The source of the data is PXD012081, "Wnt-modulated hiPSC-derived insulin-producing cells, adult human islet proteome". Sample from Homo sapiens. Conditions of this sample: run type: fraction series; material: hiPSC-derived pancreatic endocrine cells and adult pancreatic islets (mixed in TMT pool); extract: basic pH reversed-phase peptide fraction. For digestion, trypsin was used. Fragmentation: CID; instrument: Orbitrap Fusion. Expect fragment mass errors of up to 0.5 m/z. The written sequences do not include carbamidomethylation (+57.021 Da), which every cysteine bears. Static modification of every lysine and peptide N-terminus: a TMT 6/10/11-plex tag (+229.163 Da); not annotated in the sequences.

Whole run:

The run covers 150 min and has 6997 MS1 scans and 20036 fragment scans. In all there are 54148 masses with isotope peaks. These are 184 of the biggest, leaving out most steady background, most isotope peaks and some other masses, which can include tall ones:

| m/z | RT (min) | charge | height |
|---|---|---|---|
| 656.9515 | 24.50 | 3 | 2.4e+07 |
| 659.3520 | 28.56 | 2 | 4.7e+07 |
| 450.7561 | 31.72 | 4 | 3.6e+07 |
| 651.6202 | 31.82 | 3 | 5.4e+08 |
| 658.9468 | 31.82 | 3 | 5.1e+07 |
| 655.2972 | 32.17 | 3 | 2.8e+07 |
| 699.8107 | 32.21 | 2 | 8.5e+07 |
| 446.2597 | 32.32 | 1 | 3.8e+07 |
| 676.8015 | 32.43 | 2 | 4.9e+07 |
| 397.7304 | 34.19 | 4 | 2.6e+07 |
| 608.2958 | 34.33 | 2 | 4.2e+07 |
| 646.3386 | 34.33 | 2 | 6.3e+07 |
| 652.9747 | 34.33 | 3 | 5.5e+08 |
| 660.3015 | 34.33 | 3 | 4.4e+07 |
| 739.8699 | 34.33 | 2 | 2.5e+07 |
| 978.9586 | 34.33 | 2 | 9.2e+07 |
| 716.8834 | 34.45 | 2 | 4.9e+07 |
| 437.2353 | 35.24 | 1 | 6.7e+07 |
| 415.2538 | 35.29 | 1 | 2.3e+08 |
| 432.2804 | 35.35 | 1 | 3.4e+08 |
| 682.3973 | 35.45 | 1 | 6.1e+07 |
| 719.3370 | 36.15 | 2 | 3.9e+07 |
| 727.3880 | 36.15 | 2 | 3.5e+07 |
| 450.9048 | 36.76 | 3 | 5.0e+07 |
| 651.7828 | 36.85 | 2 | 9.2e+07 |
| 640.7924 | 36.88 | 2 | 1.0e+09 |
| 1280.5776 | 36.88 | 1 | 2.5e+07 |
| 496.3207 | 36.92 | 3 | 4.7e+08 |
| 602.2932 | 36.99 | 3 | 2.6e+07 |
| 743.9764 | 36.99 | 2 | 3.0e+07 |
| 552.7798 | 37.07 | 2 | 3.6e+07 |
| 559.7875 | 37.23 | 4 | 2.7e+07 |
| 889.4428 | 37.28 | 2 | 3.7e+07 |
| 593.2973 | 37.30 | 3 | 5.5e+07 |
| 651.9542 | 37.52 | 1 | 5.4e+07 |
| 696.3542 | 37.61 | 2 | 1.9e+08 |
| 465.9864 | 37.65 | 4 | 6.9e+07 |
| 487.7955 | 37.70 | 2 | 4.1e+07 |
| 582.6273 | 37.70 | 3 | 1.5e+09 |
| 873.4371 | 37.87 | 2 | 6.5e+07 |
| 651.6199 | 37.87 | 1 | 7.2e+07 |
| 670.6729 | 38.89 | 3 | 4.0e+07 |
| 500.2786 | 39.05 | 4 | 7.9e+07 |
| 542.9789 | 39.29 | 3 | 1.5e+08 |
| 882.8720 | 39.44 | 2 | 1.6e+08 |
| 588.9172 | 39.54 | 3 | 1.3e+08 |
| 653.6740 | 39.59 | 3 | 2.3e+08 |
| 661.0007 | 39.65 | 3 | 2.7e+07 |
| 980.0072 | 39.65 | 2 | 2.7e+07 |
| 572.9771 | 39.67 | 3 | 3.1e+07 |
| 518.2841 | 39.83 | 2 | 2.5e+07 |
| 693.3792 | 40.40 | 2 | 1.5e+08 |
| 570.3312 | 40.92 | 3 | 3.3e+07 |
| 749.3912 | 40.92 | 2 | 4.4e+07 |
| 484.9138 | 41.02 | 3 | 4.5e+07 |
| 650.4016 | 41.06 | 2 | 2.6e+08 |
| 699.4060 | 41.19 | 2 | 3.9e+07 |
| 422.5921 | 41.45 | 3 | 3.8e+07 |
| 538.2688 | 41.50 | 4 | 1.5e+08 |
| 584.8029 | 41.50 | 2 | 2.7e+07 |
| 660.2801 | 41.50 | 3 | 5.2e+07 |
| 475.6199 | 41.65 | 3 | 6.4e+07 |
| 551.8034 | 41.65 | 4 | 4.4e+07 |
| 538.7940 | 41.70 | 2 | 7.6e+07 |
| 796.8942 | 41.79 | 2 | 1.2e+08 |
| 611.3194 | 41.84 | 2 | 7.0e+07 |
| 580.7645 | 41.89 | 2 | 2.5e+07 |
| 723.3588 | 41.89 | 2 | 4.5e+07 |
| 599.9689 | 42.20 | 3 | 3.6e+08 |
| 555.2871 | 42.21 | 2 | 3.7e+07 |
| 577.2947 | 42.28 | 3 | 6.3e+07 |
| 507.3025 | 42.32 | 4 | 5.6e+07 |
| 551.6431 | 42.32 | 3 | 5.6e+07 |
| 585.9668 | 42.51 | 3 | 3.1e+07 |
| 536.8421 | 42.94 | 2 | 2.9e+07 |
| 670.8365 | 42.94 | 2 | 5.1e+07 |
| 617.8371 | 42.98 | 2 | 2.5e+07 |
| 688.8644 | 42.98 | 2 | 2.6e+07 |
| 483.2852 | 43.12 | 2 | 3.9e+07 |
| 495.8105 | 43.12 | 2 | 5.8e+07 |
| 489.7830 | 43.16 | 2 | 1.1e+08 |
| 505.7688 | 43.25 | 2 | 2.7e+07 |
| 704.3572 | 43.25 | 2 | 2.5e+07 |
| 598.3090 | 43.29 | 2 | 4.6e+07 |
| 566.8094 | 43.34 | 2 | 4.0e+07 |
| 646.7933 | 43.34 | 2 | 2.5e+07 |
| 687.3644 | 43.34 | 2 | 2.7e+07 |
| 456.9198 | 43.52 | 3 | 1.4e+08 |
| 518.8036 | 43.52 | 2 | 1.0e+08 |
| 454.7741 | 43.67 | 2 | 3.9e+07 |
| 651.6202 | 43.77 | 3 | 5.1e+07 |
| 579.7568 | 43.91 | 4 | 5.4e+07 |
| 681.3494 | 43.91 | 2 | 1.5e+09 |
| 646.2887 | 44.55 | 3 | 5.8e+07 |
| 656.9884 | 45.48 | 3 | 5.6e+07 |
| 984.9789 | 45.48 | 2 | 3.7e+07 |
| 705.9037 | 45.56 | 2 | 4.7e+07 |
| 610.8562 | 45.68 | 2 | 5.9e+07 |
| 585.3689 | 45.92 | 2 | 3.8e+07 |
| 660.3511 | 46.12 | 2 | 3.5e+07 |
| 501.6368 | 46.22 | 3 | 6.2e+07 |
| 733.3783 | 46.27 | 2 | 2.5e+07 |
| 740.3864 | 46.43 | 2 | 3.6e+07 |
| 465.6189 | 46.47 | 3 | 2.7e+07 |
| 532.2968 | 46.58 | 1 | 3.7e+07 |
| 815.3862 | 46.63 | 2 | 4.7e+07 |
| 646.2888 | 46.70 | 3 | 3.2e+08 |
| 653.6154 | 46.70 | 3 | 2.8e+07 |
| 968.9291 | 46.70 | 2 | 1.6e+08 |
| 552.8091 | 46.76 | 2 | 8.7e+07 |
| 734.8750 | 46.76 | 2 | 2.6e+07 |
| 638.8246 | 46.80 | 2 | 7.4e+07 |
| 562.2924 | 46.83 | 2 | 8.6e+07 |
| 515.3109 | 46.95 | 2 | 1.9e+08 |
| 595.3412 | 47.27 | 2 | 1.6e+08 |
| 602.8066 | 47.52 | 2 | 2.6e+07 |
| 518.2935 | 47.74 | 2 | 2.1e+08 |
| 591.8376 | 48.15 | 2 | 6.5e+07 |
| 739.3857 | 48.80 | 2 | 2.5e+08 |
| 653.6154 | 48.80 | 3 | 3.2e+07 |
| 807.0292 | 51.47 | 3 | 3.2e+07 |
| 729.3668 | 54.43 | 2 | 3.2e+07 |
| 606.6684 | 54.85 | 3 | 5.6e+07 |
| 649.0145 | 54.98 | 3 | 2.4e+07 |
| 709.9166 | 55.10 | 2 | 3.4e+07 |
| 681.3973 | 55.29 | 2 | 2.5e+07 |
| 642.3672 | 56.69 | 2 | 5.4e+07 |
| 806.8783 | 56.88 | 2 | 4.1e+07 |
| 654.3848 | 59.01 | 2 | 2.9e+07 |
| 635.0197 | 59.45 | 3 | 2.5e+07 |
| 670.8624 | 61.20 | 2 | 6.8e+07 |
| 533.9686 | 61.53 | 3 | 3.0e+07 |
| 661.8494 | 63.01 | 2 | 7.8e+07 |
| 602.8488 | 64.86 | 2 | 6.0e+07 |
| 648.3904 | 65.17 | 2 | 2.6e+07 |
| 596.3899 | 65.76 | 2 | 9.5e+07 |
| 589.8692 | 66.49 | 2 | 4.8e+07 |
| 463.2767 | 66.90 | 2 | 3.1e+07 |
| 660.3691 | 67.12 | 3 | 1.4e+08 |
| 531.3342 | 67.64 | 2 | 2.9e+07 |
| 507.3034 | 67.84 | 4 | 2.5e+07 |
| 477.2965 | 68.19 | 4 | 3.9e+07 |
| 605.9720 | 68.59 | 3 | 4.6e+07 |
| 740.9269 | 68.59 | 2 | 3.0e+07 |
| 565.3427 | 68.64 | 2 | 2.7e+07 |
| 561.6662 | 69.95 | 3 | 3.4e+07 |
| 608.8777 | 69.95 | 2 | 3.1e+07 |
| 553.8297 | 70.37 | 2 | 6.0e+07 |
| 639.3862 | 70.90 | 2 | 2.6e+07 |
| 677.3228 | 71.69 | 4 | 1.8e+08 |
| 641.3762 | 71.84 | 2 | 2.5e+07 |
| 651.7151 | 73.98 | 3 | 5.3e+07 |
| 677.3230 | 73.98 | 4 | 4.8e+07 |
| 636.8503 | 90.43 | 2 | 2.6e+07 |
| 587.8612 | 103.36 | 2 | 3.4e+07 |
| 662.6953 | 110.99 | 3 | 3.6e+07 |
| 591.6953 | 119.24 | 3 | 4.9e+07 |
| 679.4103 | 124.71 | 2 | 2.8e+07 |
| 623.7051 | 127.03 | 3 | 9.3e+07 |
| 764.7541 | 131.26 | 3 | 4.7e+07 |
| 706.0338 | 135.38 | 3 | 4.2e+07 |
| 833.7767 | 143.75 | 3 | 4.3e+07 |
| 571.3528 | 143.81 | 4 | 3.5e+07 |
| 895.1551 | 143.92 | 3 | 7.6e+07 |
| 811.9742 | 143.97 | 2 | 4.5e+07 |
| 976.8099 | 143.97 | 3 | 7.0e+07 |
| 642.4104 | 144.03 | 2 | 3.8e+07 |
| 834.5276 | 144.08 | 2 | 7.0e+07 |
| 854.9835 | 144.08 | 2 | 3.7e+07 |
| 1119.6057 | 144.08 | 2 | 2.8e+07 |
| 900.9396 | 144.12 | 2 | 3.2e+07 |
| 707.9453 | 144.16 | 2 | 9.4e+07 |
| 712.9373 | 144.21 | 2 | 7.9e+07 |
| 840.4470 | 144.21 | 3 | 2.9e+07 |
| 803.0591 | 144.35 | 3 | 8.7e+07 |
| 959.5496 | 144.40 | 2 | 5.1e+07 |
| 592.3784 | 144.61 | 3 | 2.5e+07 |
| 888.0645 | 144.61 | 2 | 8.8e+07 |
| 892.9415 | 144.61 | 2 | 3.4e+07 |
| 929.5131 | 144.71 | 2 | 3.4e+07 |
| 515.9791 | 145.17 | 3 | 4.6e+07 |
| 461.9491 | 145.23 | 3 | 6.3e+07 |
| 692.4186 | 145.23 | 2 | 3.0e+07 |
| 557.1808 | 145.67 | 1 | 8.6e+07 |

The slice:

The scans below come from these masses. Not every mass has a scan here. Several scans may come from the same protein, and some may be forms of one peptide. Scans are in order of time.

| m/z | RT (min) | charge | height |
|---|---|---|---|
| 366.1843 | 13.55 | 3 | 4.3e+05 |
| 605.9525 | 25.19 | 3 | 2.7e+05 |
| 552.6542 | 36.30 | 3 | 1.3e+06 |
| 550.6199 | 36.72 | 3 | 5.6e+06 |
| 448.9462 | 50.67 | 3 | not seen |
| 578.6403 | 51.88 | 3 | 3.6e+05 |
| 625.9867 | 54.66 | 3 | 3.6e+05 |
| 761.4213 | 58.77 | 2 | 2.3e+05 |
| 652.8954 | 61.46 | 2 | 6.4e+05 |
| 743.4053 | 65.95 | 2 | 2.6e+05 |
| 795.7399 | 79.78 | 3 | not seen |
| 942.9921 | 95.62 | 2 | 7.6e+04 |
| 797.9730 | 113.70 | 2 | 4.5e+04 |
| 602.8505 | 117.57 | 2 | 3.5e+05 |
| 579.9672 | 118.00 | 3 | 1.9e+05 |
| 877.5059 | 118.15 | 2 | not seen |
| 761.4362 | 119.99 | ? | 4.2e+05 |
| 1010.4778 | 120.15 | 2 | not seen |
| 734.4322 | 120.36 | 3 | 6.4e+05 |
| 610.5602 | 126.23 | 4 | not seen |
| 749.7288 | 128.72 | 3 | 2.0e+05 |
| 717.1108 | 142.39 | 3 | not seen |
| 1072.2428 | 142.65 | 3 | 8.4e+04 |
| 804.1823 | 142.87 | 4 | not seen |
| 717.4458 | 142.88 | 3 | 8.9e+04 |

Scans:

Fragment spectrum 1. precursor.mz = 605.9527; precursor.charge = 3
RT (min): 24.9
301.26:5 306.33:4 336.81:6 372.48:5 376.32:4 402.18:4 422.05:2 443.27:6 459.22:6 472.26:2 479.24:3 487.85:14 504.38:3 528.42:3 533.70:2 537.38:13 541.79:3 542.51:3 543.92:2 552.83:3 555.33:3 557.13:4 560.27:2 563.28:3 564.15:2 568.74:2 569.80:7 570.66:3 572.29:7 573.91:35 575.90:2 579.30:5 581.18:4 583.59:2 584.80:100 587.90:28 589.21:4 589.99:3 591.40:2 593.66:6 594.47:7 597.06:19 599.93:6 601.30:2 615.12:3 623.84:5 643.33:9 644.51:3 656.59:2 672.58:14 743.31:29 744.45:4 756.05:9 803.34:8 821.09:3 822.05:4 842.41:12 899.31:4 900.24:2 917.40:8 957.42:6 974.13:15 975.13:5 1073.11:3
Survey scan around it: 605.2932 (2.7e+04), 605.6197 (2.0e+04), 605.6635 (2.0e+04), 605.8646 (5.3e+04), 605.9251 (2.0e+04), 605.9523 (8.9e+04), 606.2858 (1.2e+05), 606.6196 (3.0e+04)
Top hit: QNEAAVGNCAEHMR
Conf.: 0.99
Close rivals: none found
Fragment matches:
443.27 y3
459.22 y7^2
472.26 b2
487.85 y8^2
537.38 y9^2
572.29 y4
601.30 b3
643.33 y5
644.51 y5 13C
743.31 b5
744.45 b5 13C
756.05 b12^2
803.34 y6
842.41 b6
917.40 y7

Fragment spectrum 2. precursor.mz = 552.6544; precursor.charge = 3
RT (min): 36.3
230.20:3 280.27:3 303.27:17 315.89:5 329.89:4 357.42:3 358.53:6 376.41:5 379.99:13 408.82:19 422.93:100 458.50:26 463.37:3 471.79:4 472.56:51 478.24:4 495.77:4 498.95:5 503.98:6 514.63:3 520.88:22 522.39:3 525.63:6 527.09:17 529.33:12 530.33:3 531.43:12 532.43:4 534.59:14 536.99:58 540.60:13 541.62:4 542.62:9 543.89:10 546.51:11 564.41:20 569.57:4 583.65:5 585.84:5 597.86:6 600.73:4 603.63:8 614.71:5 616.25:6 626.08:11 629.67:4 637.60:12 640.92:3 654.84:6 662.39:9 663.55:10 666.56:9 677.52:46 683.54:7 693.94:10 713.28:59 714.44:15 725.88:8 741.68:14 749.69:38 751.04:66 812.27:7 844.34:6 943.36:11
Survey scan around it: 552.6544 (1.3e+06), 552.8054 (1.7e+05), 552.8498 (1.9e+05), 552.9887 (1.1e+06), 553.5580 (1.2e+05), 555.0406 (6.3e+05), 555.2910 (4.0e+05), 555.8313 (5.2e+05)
Top hit: KAGEVPSPEAGR
Conf.: 0.99
Close rivals: none found
Fragment matches:
303.27 y3
357.42 y7^2
422.93 b4^2
472.56 b5^2
520.88 b6^2
529.33 y5
530.33 y5 13C
564.41 b7^2
616.25 y6
677.52 b9^2
713.28 y7 or b10^2
741.68 b11^2
812.27 y8

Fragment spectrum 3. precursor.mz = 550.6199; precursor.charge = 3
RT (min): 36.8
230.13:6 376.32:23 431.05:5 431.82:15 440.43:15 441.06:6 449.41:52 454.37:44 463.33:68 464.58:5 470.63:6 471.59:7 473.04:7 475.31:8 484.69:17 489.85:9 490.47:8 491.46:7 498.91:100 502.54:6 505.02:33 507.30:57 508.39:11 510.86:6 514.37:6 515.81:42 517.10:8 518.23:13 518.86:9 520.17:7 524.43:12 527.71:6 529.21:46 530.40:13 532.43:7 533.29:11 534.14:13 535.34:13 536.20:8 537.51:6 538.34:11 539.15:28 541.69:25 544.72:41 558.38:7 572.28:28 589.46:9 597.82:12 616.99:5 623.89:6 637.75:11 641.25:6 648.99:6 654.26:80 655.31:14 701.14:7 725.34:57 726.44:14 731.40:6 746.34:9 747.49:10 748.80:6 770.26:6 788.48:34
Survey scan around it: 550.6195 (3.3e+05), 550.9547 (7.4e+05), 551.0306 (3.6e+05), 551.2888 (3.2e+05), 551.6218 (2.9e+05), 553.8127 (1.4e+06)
Top hit: NENNSHAFMK
Conf.: 0.99
Close rivals: none found
Fragment matches:
376.32 y1
431.82 y5^2
454.37 b6-H2O^2
463.33 b6^2
475.31 y6^2
489.85 b7-H2O^2
498.91 b7^2
507.30 y2
508.39 y2 13C
532.43 y7^2
544.72 precursor-H2O^3
572.28 b8^2
589.46 y8^2
637.75 b9^2
654.26 y3 or y9^2
725.34 y4
726.44 y4 13C
788.48 b5

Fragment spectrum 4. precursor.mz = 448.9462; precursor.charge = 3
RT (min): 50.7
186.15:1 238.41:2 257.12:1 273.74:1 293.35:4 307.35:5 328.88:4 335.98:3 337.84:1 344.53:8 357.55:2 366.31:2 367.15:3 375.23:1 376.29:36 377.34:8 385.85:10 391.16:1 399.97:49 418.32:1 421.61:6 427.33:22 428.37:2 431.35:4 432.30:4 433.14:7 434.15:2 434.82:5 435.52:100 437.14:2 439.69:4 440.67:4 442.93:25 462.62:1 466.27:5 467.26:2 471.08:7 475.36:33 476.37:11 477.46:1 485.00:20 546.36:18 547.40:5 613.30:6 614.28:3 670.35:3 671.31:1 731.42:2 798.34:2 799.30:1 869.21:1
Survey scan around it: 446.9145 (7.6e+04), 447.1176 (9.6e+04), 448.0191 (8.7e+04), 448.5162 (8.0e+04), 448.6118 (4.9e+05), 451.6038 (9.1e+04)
Top hit: HVFGQAVK at M+1
Conf.: 0.90
Close rivals: CRRPAVK [0.05]
More than one peptide fits the precursor and some of the fragments.
Fragment matches (top candidate):
307.35 b3^2
367.15 b1
376.29 y1
377.34 y1 13C
399.97 b5^2
435.52 b6^2
439.69 y6^2
442.93 precursor-H2O^3
466.27 b2
467.26 b2 13C
475.36 y2
476.37 y2 13C
485.00 b7^2
546.36 y3
547.40 y3 13C
613.30 b3
614.28 b3 13C
670.35 b4
671.31 b4 13C
731.42 y5

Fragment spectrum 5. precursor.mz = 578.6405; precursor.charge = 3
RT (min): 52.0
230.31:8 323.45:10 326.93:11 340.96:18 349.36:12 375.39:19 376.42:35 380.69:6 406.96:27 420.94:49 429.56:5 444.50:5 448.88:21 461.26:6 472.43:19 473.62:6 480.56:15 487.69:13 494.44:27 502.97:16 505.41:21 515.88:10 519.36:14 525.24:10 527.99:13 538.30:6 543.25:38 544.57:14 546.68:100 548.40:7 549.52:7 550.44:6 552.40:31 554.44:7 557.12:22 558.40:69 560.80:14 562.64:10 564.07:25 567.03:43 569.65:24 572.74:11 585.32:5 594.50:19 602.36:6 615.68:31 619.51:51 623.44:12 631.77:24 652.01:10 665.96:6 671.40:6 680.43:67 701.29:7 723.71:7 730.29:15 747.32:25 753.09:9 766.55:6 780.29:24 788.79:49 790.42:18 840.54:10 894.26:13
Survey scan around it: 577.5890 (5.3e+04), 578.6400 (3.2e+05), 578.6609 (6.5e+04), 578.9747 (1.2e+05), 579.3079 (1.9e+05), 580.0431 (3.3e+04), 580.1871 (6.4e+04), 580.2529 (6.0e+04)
Top hit: IEAHCFQNEK
Conf.: 0.99
Close rivals: none found
Fragment matches:
340.96 b4^2
376.42 y1
420.94 b5^2
444.50 a2
472.43 b2
473.62 b2 13C
494.44 b6^2
505.41 y2
527.99 y6^2
543.25 b3
549.52 b7-H2O^2
558.40 b7^2
572.74 precursor-H2O^3
602.36 y3-NH3
615.68 b8^2
619.51 y3
631.77 y8^2
680.43 b4
747.32 y4
840.54 b5

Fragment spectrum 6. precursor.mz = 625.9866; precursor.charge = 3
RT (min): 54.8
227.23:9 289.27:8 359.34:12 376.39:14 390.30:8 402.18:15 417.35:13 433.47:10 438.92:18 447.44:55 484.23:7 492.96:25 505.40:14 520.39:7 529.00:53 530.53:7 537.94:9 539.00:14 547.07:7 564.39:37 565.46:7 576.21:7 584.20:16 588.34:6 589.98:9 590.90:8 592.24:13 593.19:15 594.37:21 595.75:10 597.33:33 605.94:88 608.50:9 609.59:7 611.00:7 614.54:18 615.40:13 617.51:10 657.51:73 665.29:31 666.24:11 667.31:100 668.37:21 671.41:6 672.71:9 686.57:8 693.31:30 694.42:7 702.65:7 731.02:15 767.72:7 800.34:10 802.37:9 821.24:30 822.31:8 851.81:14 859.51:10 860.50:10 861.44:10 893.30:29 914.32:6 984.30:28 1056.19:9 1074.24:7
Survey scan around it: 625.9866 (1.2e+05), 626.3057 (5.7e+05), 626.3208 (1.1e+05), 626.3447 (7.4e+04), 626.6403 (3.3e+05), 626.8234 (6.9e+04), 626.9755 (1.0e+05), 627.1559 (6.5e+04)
Top hit: LSQLENCHCEK
Conf.: 0.99
Close rivals: none found
Fragment matches:
359.34 y1-NH3
376.39 y1
505.40 y2
529.00 b7-H2O^2
537.94 b7^2
539.00 y6^2
597.33 b8-H2O^2
665.29 y3
666.24 y3 13C
671.41 b4
686.57 b9^2
767.72 y10^2
800.34 b5
802.37 y4

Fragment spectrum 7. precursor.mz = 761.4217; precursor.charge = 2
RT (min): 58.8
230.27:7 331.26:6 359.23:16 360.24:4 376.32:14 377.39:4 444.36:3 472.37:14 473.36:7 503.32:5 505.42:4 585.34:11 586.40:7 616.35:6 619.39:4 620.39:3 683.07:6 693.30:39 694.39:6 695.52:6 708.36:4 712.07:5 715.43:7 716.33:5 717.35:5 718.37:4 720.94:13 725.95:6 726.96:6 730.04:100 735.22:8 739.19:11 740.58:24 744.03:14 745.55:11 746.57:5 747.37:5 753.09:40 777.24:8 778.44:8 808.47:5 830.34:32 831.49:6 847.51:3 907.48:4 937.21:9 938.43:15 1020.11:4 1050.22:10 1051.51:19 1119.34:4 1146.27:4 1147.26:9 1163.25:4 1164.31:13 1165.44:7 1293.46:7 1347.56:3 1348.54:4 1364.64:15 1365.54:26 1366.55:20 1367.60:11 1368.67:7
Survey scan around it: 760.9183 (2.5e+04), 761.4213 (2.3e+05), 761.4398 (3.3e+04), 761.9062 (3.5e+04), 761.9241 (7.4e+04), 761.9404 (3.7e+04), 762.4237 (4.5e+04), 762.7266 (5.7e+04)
Top hit: EILCGTNEK
Conf.: 0.99
Close rivals: none found
Fragment matches:
331.26 a1
359.23 b1
360.24 b1 13C
376.32 y1
377.39 y1 13C
444.36 a2
472.37 b2
505.42 y2
585.34 b3
619.39 y3
745.55 b4
746.57 b4 13C
937.21 y6

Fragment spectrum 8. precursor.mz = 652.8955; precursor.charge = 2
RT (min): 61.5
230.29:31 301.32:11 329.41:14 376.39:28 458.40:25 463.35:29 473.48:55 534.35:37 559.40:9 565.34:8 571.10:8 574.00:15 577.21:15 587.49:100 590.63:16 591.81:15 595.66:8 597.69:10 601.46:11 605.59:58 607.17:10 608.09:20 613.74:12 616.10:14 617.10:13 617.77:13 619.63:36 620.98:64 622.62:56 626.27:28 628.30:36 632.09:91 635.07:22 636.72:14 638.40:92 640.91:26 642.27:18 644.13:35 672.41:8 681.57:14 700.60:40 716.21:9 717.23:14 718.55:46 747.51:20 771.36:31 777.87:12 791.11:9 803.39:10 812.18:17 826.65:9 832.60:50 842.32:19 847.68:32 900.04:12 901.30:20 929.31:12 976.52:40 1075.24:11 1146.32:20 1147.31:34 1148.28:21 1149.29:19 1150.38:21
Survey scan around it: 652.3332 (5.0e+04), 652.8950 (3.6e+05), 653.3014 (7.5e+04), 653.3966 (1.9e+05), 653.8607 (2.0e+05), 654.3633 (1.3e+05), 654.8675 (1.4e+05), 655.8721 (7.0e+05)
Top hit: VEEIAASK
Conf.: 0.99
Close rivals: none found
Fragment matches:
301.32 a1
329.41 b1
376.39 y1
458.40 b2
463.35 y2
534.35 y3
559.40 a3
587.49 b3
605.59 y4
644.13 precursor-H2O^2
700.60 b4
718.55 y5
771.36 b5
847.68 y6
976.52 y7

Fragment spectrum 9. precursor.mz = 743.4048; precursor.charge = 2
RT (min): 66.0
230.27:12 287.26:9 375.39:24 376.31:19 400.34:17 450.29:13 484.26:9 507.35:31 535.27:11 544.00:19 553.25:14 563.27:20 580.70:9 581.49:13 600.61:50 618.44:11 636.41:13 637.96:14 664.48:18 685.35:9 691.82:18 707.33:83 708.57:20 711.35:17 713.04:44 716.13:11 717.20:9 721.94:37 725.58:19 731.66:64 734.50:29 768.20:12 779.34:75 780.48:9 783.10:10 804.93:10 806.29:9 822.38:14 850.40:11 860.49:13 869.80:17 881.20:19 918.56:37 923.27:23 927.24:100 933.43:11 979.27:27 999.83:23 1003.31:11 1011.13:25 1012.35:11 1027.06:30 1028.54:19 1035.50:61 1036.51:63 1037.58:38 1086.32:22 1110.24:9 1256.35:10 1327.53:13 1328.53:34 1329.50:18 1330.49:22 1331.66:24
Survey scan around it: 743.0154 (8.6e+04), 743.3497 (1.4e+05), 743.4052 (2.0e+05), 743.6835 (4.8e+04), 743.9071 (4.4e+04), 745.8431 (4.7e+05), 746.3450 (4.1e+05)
Top hit: GLYTDAEMK
Conf.: 0.99
Close rivals: none found
Fragment matches:
287.26 b1
400.34 b2
507.35 y2
535.27 a3
544.00 y7^2
563.27 b3
600.61 y8^2
636.41 y3
664.48 b4
707.33 y4
734.50 precursor-H2O^2
779.34 b5
780.48 b5 13C
822.38 y5
850.40 b6
923.27 y6
979.27 b7
1086.32 y7

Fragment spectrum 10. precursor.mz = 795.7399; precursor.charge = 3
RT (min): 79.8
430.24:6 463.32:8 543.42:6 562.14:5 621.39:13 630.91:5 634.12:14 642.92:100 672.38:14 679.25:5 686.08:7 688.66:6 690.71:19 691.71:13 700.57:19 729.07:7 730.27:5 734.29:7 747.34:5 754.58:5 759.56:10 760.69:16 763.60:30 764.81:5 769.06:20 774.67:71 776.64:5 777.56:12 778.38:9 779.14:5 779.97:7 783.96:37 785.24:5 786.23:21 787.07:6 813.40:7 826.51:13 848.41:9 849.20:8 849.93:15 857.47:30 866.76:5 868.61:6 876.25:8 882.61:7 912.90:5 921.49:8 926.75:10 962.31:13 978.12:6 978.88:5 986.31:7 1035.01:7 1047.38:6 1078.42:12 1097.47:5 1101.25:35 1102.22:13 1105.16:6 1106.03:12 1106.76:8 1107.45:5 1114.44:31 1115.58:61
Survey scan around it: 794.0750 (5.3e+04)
Top hit: unidentified

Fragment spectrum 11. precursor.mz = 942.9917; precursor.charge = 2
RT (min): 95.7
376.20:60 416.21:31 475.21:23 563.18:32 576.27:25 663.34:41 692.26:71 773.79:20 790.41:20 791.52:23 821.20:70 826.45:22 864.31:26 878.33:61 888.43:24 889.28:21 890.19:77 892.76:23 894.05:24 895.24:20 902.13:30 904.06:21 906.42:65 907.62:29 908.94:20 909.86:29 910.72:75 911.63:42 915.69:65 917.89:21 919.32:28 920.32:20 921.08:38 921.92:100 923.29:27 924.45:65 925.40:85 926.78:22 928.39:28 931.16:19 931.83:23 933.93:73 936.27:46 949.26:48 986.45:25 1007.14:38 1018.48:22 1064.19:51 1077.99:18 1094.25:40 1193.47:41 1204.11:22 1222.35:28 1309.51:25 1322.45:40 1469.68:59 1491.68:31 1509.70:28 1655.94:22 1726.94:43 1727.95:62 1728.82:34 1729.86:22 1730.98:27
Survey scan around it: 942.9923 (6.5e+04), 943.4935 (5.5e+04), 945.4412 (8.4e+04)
Top hit: WFEEN[+0.9840]ASQSTVK
Conf.: 0.99
Close rivals: none found
Fragment matches:
376.20 y1
416.21 b1
475.21 y2
563.18 b2
576.27 y3
663.34 y4
692.26 b3
791.52 y5
821.20 b4
878.33 y6
919.32 b5-NH3
920.32 b5-NH3 13C
933.93 precursor-H2O^2
936.27 b5
949.26 y7
1007.14 b6
1064.19 y8
1094.25 b7
1193.47 y9
1222.35 b8
1309.51 b9
1322.45 y10
1469.68 y11
1509.70 b11

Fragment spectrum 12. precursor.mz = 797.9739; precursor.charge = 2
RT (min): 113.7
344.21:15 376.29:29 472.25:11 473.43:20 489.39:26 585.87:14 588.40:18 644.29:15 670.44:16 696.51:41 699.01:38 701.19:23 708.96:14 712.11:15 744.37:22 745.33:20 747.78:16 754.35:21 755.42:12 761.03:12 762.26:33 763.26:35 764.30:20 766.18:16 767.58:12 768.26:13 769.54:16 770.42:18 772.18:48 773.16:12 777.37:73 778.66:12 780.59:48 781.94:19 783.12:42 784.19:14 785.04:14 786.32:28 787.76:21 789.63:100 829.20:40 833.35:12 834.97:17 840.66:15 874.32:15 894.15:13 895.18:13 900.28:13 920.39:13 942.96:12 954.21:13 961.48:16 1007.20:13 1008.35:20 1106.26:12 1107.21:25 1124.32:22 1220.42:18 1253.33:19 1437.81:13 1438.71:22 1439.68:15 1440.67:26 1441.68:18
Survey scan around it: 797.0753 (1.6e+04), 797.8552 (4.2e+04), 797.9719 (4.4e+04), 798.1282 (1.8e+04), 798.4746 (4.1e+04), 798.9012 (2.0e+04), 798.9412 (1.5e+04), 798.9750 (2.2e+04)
Top hit: NQYQMLVLK
Conf.: 0.99
Close rivals: none found
Fragment matches:
344.21 b1
376.29 y1
472.25 b2
489.39 y2
588.40 y3
763.26 b4
764.30 b4 13C

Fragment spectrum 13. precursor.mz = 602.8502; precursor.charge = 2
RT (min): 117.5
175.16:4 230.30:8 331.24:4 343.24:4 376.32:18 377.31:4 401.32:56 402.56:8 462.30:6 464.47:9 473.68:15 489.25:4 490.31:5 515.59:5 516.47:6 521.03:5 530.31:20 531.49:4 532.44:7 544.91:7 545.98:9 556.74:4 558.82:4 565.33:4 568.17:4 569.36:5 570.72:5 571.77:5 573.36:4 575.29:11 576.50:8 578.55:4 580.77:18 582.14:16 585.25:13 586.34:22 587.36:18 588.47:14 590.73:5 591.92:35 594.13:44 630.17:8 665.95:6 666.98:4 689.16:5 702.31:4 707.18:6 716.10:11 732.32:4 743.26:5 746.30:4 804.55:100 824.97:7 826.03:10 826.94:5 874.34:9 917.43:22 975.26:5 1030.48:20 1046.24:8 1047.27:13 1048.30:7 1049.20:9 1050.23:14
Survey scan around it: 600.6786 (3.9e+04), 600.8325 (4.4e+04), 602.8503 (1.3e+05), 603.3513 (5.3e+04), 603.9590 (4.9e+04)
Top hit: TMLNDLLR
Conf.: 0.99
Close rivals: none found
Fragment matches:
175.16 y1
331.24 b1
401.32 y3
462.30 b2
575.29 b3
594.13 precursor-H2O^2
630.17 y5
689.16 b4
743.26 y6
804.55 b5
874.34 y7
917.43 b6
1030.48 b7

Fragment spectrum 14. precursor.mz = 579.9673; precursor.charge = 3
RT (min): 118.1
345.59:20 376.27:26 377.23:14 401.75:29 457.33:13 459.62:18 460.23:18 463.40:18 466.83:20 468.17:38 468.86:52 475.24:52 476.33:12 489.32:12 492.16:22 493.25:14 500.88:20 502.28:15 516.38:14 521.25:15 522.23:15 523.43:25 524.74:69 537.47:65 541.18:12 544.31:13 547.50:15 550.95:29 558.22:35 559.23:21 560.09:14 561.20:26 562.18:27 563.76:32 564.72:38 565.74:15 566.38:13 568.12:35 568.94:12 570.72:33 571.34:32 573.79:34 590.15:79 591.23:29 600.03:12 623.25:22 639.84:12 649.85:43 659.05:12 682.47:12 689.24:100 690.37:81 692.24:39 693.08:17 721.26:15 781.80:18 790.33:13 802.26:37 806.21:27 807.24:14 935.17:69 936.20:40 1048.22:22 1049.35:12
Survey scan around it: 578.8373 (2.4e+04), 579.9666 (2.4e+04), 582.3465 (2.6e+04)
Top hit: NDDDIM[+15.9949]DPISK at M+1
Conf.: 0.90
Close rivals: none found
Fragment matches:
376.27 y1
401.75 b5^2
468.17 y6^2
475.24 b6^2
524.74 y7^2
573.79 precursor-H2O^3
639.84 y9^2
689.24 b4
802.26 b5
935.17 y6
936.20 y6 13C
1048.22 y7
1049.35 y7 13C

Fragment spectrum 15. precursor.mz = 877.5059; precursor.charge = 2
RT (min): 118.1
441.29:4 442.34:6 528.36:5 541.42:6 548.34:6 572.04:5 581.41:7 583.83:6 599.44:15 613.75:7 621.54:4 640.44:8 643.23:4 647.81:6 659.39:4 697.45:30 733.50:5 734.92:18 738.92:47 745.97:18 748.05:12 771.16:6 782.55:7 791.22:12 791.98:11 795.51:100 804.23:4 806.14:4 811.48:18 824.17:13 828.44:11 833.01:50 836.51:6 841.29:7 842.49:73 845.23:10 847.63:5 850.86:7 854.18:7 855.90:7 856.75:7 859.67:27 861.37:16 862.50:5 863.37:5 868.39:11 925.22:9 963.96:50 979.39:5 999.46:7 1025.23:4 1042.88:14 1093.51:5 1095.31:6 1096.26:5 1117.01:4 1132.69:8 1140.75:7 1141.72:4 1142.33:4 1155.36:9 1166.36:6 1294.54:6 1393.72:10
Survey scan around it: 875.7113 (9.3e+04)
Top hit: AGVAAPATQVAQVTLQ
Conf.: 0.80
Close rivals: none found
Fragment matches:
528.36 b4
581.41 b5-H2O
599.44 b5
659.39 y6
979.39 b9-NH3
1155.36 y11
1294.54 b12
1393.72 b13

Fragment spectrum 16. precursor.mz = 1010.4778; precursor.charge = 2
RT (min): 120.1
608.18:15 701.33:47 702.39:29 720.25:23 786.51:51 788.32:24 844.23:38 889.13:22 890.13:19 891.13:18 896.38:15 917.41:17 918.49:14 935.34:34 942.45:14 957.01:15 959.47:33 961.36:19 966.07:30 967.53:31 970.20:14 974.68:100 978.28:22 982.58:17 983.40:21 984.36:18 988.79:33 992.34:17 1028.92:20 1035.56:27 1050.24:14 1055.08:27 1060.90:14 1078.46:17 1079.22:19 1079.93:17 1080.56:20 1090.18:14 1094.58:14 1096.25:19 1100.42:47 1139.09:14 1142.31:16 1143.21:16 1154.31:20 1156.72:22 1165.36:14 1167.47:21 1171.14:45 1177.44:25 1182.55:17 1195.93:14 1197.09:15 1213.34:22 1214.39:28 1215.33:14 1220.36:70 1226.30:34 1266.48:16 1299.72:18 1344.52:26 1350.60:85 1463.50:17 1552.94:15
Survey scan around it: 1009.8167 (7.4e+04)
Top hit: unidentified

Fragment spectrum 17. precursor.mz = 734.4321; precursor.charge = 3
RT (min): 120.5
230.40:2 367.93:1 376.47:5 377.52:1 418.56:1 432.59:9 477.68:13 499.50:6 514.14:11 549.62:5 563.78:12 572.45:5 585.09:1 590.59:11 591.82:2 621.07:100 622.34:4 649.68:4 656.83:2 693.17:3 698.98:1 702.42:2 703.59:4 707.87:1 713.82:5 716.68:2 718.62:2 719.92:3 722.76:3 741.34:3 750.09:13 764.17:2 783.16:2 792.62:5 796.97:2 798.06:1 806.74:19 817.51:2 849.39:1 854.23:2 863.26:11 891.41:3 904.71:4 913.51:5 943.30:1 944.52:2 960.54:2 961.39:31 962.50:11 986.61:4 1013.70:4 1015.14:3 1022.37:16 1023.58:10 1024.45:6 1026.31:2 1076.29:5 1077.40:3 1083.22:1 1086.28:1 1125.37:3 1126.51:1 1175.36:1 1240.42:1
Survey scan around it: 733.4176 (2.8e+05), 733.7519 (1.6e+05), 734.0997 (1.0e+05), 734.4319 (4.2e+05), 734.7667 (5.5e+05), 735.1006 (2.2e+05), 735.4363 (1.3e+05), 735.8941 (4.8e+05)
Top hit: FKEYVN[+0.9840]GSNLITK
Conf.: 0.90
Close rivals: none found
Fragment matches:
432.59 b3^2
514.14 b4^2
563.78 b5^2
572.45 y3-H2O
590.59 y3
621.07 b6^2
649.68 b7^2
693.17 b8^2
703.59 y4
750.09 b9^2
806.74 b10^2
863.26 b11^2
944.52 y7-NH3
961.39 y7
962.50 y7 13C

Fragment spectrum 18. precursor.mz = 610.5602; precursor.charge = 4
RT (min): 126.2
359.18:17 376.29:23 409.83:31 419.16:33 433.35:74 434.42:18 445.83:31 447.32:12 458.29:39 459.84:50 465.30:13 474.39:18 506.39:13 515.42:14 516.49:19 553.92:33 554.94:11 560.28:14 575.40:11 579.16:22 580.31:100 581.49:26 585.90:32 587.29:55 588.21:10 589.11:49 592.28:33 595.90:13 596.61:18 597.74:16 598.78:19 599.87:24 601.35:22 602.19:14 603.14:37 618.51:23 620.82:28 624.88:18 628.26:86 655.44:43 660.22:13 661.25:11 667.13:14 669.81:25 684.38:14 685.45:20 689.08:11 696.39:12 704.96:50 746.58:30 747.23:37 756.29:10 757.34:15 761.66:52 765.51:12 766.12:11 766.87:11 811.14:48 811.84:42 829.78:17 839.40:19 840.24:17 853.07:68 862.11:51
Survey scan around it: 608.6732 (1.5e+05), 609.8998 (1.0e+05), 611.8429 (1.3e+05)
Top hit: LDEPPHICWDETHFGK
Conf.: 0.99
Close rivals: none found
Fragment matches:
376.29 y1
433.35 y2
434.42 y2 13C
458.29 b2
459.84 b6^2
516.49 b7^2
553.92 y11^3
580.31 y3
581.49 y3 13C
587.29 b3
588.21 b3 13C
596.61 b8^2
624.88 y8^2
684.38 b4
704.96 y9^2
747.23 b10^2
761.66 y10^2
811.84 b11^2
862.11 b12^2

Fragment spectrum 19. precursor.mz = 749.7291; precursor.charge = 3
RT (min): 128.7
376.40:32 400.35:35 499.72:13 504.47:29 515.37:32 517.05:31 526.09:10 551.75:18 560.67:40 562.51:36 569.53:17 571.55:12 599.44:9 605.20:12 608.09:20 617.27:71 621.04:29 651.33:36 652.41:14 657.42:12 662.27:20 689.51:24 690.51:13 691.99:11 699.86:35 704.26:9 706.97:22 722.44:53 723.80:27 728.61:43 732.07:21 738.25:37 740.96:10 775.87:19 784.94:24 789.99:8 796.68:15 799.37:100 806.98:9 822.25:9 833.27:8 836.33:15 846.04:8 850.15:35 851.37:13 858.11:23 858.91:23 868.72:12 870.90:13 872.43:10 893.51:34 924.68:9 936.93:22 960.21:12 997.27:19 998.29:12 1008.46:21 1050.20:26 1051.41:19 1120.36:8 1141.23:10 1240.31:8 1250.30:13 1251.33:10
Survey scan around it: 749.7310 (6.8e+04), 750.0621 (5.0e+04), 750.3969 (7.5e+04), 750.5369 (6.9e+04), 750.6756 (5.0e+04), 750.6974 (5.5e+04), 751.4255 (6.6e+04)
Top hit: DPYSGSTISLFQAM[+15.9949]QK
Conf.: 0.99
Close rivals: none found
Fragment matches:
376.40 y1
504.47 y2
517.05 b8-H2O^2
526.09 b8^2
569.53 b9^2
599.44 y8^2
605.20 b3
651.33 y3
652.41 y3 13C
699.86 b11^2
722.44 y4
799.37 b13^2
822.25 y13^2
836.33 b6
872.43 b14^2

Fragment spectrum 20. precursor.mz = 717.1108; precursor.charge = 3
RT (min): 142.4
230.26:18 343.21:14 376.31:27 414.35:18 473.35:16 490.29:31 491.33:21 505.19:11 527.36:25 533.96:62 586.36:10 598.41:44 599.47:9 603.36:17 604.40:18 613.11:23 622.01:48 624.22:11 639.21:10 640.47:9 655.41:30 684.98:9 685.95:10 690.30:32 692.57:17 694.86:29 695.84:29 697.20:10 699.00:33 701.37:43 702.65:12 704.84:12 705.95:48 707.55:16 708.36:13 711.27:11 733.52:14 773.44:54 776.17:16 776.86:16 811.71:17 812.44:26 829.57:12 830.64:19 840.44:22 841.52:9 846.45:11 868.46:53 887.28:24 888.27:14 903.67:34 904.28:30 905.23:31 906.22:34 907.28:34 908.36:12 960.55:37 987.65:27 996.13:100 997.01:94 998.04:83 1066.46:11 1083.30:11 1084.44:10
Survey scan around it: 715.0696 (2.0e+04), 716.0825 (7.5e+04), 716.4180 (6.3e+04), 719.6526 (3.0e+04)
Top hit: LALALENEGYIKK
Conf.: 0.99
Close rivals: none found
Fragment matches:
343.21 b1
376.31 y1
414.35 b2
527.36 b3
598.41 b4 or y6^2
603.36 y12^3
655.41 y7^2
733.52 y2
776.86 y9^2
829.57 y3-NH3
840.44 b6
841.52 b6 13C
846.45 y3
868.46 y11^2
904.28 y12^2

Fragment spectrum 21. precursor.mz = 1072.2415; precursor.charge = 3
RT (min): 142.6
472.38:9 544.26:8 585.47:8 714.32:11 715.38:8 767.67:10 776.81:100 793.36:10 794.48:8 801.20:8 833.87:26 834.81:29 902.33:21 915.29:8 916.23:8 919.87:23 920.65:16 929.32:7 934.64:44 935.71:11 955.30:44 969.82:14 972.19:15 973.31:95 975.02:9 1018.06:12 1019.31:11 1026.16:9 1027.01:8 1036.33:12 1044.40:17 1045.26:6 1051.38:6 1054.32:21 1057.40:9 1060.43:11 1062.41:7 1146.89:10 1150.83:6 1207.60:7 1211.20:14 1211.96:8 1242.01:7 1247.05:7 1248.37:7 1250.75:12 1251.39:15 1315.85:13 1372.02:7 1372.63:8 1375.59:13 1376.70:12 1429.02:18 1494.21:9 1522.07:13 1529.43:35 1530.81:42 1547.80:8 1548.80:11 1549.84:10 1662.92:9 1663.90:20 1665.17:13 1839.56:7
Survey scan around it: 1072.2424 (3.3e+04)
Top hit: ELLESNFTLVGDDGTNKEATSTGK at M+1
Conf.: 0.75
Close rivals: none found
Fragment matches:
472.38 b2
585.47 b3
714.32 b4
776.81 y11^2
793.36 y6
833.87 y12^2
919.87 y14^2
969.82 y15^2
1026.16 y16^2
1062.41 b7
1146.89 b17^2
1207.60 y19^2
1211.20 b18^2
1247.05 b19^2
1250.75 y20^2
1372.02 y22^2
1375.59 b10
1376.70 b10 13C
1547.80 b12
1662.92 b13

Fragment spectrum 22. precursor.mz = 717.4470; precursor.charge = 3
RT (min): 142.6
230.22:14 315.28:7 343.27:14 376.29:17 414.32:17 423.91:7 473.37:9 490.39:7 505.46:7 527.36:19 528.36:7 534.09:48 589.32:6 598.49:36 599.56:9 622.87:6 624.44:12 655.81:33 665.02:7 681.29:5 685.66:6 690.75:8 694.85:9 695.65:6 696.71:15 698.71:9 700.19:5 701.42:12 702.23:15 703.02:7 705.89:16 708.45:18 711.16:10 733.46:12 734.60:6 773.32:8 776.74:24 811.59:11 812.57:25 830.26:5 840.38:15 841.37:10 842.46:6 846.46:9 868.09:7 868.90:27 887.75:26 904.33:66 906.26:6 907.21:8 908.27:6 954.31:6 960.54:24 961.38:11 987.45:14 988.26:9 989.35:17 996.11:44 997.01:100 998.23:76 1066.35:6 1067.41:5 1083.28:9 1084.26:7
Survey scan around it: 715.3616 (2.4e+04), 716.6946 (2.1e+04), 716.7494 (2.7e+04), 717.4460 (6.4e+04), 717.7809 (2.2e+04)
Top hit: LALALENEGYIKK at M+1
Conf.: 0.98
Close rivals: none found
Fragment matches:
315.28 a1
343.27 b1
376.29 y1
414.32 b2
423.91 y3^2
505.46 y4^2
527.36 b3
528.36 b3 13C
534.09 y5^2
598.49 y6^2 or b4
655.81 y7^2
733.46 y2
734.60 y2 13C
776.74 y9^2
868.90 y11^2
887.75 b12^2
904.33 y12^2

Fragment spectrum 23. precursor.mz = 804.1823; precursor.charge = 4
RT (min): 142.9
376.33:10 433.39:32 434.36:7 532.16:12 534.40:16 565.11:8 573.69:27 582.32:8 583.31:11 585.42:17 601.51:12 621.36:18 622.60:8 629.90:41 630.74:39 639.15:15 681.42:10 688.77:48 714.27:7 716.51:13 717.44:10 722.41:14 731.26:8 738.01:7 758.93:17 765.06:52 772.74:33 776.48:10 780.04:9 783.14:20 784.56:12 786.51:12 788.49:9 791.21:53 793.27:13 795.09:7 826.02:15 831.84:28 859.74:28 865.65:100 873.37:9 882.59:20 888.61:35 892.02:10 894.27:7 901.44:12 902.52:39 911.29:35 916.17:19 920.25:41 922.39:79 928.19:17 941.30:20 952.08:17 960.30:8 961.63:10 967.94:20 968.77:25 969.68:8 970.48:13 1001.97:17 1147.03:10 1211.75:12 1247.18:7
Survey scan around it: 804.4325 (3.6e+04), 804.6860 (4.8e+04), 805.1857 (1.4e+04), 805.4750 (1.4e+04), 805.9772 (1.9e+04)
Top hit: ELLESNFTLVGDDGTNKEATSTGK
Conf.: 0.99
Close rivals: none found
Fragment matches:
376.33 y1
433.39 y2
434.36 y2 13C
534.40 y3
582.32 b8^2
585.42 b3
621.36 y4
714.27 b4
722.41 y5
776.48 y11^2 or y6-NH3
793.27 y6
831.84 b13^2
911.29 b15^2
920.25 y14^2
922.39 y7
967.94 b16^2
1147.03 b17^2

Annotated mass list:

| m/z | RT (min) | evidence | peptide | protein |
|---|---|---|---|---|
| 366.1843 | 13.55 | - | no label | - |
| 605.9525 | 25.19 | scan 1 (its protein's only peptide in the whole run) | QNEAAVGNCAEHMR | CHCHD5 (rests on one peptide) |
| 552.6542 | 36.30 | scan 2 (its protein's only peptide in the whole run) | KAGEVPSPEAGR | MTFP1 (rests on one peptide) |
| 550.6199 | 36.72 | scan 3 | NENNSHAFMK | PDS5A |
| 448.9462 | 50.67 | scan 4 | HVFGQAVK at M+1 | CORO1C |
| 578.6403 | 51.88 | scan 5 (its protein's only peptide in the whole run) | IEAHCFQNEK | SERGEF (rests on one peptide) |
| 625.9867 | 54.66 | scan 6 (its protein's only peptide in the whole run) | LSQLENCHCEK | NELL1 (rests on one peptide) |
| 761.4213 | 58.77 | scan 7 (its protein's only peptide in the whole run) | EILCGTNEK | CAB39L (rests on one peptide) |
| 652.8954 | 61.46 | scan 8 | VEEIAASK | RPL18A |
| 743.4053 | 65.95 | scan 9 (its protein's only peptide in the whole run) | GLYTDAEMK | TRAF3IP1 (rests on one peptide) |
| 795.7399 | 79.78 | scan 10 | no label | - |
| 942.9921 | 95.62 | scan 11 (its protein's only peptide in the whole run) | WFEEN[+0.9840]ASQSTVK | ILF2 (rests on one peptide) |
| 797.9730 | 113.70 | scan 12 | NQYQMLVLK | SYNE2 |
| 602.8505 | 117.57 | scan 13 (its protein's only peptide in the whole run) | TMLNDLLR | LZTR1 (rests on one peptide) |
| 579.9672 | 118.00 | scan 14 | NDDDIM[+15.9949]DPISK at M+1 | PPP4R3A |
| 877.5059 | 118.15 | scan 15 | AGVAAPATQVAQVTLQ (uncertain) | PLEC, if the peptide is right |
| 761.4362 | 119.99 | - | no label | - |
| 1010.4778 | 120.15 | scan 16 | no label | - |
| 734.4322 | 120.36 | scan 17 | FKEYVN[+0.9840]GSNLITK | SRGAP3 |
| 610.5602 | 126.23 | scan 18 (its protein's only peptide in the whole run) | LDEPPHICWDETHFGK | POMT2 (rests on one peptide) |
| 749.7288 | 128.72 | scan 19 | DPYSGSTISLFQAM[+15.9949]QK | PLEC |
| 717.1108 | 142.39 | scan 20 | LALALENEGYIKK | PPP4R3A (or a close relative) |
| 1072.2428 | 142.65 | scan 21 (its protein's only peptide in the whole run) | ELLESNFTLVGDDGTNKEATSTGK at M+1 (uncertain) | CCDC47, if the peptide is right (rests on one peptide) |
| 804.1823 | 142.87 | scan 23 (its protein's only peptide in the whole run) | ELLESNFTLVGDDGTNKEATSTGK | CCDC47 (rests on one peptide) |
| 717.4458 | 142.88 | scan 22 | LALALENEGYIKK at M+1 | PPP4R3A (or a close relative) |

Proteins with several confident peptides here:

- Scans 14, 20 and 22: 2 peptides of Serine/threonine-protein phosphatase 4 regulatory subunit 3A (PPP4R3A, Q6IN85). These scans cover residues 160-172 and 705-715 of its 833 residues. 1 of the peptides could also come from a close relative.